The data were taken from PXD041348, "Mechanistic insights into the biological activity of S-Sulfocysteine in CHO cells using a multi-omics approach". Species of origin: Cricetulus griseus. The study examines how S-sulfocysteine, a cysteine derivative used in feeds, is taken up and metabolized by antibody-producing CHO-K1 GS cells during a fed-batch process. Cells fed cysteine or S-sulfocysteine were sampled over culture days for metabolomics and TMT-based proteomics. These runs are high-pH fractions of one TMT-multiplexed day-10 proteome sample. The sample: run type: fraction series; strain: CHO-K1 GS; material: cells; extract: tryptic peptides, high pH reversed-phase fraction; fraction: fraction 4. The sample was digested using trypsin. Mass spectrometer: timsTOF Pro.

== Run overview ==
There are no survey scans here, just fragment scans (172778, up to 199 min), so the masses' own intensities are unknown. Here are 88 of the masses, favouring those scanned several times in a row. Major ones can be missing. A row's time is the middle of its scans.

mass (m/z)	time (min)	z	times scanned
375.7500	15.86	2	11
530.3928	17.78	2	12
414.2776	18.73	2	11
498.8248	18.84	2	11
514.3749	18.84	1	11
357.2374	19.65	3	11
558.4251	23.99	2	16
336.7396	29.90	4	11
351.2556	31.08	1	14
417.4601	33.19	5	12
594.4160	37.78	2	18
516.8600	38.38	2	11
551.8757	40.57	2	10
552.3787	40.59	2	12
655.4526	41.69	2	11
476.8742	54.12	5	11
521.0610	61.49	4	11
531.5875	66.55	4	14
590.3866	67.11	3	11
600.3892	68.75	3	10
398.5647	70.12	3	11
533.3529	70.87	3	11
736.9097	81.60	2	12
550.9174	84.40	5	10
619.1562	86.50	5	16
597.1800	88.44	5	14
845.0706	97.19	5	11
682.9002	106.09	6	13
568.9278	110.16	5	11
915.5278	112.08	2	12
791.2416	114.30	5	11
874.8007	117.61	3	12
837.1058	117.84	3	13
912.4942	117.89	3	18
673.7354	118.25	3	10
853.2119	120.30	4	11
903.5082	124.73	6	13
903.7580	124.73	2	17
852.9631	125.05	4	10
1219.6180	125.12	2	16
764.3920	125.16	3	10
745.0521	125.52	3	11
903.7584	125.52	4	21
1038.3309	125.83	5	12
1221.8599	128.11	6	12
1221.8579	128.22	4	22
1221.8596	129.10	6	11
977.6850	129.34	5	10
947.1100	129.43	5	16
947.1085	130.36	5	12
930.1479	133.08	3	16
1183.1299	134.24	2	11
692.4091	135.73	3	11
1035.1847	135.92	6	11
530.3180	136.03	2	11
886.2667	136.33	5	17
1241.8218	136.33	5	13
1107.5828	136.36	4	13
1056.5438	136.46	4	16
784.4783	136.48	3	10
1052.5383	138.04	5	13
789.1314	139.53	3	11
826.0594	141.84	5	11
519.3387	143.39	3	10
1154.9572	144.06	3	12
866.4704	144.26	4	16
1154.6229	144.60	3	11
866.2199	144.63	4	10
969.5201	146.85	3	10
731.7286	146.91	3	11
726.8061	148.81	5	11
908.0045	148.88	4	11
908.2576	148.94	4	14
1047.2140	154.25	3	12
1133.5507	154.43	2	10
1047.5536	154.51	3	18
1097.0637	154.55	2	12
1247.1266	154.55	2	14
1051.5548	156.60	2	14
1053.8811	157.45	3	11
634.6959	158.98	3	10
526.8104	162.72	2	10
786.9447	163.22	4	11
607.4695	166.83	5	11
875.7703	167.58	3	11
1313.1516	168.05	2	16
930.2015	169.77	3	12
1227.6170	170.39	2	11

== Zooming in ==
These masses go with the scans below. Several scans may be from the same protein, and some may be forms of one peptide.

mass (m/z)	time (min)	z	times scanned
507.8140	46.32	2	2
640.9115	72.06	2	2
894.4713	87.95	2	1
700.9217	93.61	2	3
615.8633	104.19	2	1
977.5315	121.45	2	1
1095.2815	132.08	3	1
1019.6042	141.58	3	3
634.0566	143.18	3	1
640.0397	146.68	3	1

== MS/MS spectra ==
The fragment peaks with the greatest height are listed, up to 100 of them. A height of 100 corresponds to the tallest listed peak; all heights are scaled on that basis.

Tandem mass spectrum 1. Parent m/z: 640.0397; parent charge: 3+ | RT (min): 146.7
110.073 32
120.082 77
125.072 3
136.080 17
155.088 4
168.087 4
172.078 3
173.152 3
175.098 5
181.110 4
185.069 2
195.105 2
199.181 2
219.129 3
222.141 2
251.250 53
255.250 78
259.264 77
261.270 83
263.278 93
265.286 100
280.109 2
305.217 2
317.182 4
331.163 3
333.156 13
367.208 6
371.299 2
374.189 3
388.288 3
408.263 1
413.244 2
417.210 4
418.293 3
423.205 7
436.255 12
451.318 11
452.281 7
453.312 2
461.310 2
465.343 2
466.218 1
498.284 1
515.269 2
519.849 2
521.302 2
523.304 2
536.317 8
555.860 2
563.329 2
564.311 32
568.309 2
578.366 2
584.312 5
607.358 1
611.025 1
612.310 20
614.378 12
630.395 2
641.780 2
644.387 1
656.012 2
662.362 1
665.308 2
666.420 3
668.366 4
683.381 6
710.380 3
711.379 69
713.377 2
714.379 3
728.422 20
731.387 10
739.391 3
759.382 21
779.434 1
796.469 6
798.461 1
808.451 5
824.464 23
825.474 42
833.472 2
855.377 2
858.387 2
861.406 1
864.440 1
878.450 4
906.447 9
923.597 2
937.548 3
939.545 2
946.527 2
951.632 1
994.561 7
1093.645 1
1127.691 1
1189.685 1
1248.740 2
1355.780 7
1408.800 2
Assignments:
451.318,y1 +K[TMTpro]
614.378,y2 +Y
728.422,y3 +N
825.474,y4 +P
413.244,y4++
436.255,b1 +[TMTpro]-M
564.311,b2 +Q
711.379,b3 +F
824.464,b4 +L
937.548,b5 +L
994.561,b6 +G
1093.645,b7 +V
808.451,y4-NH3
408.263,a1
536.317,a2
683.381,a3
796.469,a4
120.082,imm. F
Best candidate: [TMTpro]-MQFLLGVPNYK[TMTpro]
Confidence: 0.99
From: BTB/POZ domain-containing protein KCTD14 isoform X2 (Kctd14, A0A9J7FMI2)

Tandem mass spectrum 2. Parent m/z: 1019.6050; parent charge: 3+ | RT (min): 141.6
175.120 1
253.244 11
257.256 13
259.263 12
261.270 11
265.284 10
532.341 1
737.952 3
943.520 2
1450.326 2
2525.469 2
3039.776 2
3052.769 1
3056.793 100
Assignments:
175.120,y1 +R
2525.469,y22
532.341,b3 +[TMTpro]-AGV
943.520,b7
737.952,b9++ +VK[TMTpro]
3056.793,p
Best candidate: [TMTpro]-AGVPQADVK[TMTpro]PSLIGTTAGGDLLVLR
Confidence: 0.60
From: Protein AHNAK2 isoform X2 (Ahnak2, A0A9J7FZR3), if the peptide is right

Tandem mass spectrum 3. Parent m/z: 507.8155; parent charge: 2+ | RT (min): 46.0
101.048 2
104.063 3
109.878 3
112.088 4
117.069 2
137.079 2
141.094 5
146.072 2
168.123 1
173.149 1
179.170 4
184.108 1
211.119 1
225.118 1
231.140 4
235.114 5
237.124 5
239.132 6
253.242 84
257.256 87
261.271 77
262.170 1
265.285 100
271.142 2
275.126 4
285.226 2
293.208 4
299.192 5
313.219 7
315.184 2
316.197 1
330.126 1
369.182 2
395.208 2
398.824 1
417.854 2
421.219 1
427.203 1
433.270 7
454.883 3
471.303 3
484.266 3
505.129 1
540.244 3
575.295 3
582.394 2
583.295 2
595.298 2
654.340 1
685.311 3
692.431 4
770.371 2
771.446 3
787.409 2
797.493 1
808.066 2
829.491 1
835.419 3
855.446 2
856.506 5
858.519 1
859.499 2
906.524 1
Assignments: none
Best candidate: unidentified

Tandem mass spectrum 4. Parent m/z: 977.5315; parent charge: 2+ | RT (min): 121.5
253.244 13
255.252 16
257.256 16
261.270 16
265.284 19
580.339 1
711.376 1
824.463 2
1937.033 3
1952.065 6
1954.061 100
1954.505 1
Assignments:
580.339,b2 +[TMTpro]-QF
711.376,b3 +M
824.463,b4 +I
1954.061,p
Best candidate: [TMTpro]-QFMIFTQSSEK[TMTpro]
Confidence: 0.90
From: DCN1-like protein (LOC100756220, A0A9J7H6F6)

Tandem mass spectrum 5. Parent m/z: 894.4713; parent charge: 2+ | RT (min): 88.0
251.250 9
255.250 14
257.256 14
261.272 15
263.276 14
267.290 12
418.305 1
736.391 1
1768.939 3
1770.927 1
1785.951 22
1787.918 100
Assignments:
736.391,b4
1787.918,p
Best candidate: [TMTpro]-TGSWPC[Carbamidomethyl]QPQGPLR
Confidence: 0.60
From: Protein AHNAK2 isoform X2 (Ahnak2, A0A9J7FZR3), if the peptide is right

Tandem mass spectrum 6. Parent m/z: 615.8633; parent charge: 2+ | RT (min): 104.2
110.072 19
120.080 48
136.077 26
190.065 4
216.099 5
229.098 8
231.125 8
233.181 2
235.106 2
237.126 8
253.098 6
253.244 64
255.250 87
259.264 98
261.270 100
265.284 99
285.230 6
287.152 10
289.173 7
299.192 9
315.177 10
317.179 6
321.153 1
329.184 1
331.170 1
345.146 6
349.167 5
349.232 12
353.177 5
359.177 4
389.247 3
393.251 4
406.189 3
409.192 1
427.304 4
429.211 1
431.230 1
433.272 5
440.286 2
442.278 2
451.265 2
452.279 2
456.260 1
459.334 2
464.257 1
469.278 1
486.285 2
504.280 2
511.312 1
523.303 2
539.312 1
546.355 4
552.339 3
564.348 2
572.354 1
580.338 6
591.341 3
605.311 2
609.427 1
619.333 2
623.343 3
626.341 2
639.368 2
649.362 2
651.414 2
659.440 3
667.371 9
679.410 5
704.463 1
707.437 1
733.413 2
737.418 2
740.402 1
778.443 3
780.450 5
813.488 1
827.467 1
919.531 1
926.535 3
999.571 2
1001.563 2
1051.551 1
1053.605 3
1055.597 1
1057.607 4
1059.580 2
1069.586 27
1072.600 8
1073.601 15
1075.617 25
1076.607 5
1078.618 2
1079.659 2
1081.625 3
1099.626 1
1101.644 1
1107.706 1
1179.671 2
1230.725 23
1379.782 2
Assignments:
451.265,y3 +LYR
564.348,y4 +I
452.279,b1 +[TMTpro]-F
539.312,b2 +S
667.371,b3 +Q
780.450,b4 +I
321.153,y2-NH3
649.362,b3-H2O
511.312,a2
120.080,imm. F
136.077,imm. Y
Best candidate: [TMTpro]-FSQILYR
Confidence: 0.90
From: BTB/POZ domain-containing protein KCTD14 isoform X2 (Kctd14, A0A9J7FMI2)

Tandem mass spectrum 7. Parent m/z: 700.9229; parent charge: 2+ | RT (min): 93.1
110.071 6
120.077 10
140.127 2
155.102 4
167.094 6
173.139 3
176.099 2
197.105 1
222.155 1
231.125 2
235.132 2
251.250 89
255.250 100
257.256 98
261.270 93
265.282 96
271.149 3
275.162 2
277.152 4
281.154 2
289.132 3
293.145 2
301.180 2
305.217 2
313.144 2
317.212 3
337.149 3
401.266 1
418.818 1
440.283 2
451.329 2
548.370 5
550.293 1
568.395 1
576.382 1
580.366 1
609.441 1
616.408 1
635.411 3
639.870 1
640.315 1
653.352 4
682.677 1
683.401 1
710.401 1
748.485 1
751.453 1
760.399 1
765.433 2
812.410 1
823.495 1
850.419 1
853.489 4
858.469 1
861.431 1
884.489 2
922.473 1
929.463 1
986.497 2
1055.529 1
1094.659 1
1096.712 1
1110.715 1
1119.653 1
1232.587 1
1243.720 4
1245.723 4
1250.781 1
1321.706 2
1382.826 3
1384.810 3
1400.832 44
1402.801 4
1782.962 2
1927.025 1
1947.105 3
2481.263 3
Assignments:
548.370,y2 +PK[TMTpro]
635.411,y3 +S
748.485,y4 +L
653.352,b3 +[TMTpro]-SFN
853.489,b5 +LS
1400.832,p
Best candidate: [TMTpro]-SFNLSPK[TMTpro]
Confidence: 0.80
From: Protein AHNAK2 isoform X2 (Ahnak2, A0A9J7FZR3), if the peptide is right

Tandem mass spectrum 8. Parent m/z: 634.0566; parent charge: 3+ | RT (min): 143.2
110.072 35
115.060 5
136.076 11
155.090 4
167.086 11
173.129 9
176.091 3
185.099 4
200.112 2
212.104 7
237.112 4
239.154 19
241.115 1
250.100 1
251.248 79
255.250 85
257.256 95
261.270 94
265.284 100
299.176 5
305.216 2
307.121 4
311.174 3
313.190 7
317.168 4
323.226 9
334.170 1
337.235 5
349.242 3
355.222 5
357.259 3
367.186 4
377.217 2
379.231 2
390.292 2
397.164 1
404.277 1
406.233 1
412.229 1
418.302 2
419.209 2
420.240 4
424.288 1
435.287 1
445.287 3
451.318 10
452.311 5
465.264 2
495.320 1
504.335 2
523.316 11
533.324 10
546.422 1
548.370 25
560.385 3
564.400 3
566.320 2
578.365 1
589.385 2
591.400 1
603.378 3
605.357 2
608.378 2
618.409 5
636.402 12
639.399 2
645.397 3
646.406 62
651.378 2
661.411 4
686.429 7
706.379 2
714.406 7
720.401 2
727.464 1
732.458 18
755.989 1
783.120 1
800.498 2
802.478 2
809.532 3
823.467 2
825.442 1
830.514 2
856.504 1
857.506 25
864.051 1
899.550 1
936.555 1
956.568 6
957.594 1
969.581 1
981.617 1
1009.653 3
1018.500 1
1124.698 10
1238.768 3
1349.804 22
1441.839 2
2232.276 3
Assignments:
451.318,y1 +K[TMTpro]
548.370,y2 +P
732.458,y4 +PS
420.240,b1 +[TMTpro]-D
533.324,b2 +L
646.406,b3 +L
857.506,b5 +PN
956.568,b6 +V
618.409,a3
305.216,cleaved tag
Best candidate: [TMTpro]-DLLPNVLVPSPK[TMTpro]
Confidence: 0.90
From: Protein AHNAK2 isoform X2 (Ahnak2, A0A9J7FZR3)

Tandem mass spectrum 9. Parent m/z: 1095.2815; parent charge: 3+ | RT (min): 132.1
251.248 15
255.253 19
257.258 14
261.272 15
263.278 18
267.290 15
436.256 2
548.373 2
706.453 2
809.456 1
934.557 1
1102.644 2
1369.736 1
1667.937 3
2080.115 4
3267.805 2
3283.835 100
Assignments:
548.373,y2 +PK[TMTpro]
436.256,b1 +[TMTpro]-M
Best candidate: [TMTpro]-MPSFGVSVPGK[TMTpro]PTVDASLDVAAPK[TMTpro] with an M+1 precursor
Confidence: 0.60
From: Protein AHNAK2 isoform X2 (Ahnak2, A0A9J7FZR3), if the peptide is right

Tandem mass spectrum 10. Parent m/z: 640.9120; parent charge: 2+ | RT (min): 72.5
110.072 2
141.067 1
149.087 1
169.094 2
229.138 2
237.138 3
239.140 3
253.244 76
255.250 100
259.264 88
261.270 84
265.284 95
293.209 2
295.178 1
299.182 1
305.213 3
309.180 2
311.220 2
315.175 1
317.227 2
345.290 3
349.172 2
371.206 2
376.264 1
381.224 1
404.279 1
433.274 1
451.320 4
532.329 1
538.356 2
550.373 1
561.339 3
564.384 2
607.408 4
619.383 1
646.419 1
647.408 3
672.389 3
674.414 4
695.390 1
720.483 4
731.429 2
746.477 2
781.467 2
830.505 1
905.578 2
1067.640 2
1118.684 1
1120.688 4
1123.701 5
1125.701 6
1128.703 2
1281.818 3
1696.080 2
Assignments:
451.320,y1 +K[TMTpro]
607.408,y3 +GV
720.483,y4 +L
905.578,y6 +GQ
433.274,b2 +[TMTpro]-AG
561.339,b3 +Q
674.414,b4 +L
731.429,b5 +G
830.505,b6 +V
646.419,a4
305.213,cleaved tag
Best candidate: [TMTpro]-AGQLGVK[TMTpro]
Confidence: 0.75
From: Protein AHNAK2 isoform X2 (Ahnak2, A0A9J7FZR3), if the peptide is right

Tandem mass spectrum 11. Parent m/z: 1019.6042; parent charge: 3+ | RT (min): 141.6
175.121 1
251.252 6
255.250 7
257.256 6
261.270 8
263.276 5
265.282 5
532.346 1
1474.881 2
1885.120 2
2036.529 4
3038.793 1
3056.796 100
Assignments:
175.121,y1 +R
532.346,b3 +[TMTpro]-AGV
1474.881,b9
1885.120,b13
3056.796,p
Best candidate: [TMTpro]-AGVPQADVK[TMTpro]PSLIGTTAGGDLLVLR
Confidence: 0.60
From: Protein AHNAK2 isoform X2 (Ahnak2, A0A9J7FZR3), if the peptide is right

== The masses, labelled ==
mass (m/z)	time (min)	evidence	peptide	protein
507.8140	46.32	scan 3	unassigned	-
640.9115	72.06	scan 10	[TMTpro]-AGQLGVK[TMTpro] (uncertain)	Ahnak2, if the peptide is right
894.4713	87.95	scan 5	[TMTpro]-TGSWPC[Carbamidomethyl]QPQGPLR (uncertain)	Ahnak2, if the peptide is right
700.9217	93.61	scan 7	[TMTpro]-SFNLSPK[TMTpro] (uncertain)	Ahnak2, if the peptide is right
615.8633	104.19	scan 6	[TMTpro]-FSQILYR	Kctd14
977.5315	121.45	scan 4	[TMTpro]-QFMIFTQSSEK[TMTpro]	DCN1-like protein (A0A9J7H6F6)
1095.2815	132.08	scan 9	[TMTpro]-MPSFGVSVPGK[TMTpro]PTVDASLDVAAPK[TMTpro] with an M+1 precursor (uncertain)	Ahnak2, if the peptide is right
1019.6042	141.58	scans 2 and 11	[TMTpro]-AGVPQADVK[TMTpro]PSLIGTTAGGDLLVLR (uncertain)	Ahnak2, if the peptide is right
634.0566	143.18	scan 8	[TMTpro]-DLLPNVLVPSPK[TMTpro]	Ahnak2
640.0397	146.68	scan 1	[TMTpro]-MQFLLGVPNYK[TMTpro]	Kctd14

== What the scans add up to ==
- Scans 1 and 6: 2 peptides of BTB/POZ domain-containing protein KCTD14 isoform X2 (Kctd14, A0A9J7FMI2). These scans cover residues 60-66 and 137-147 of its 250 residues.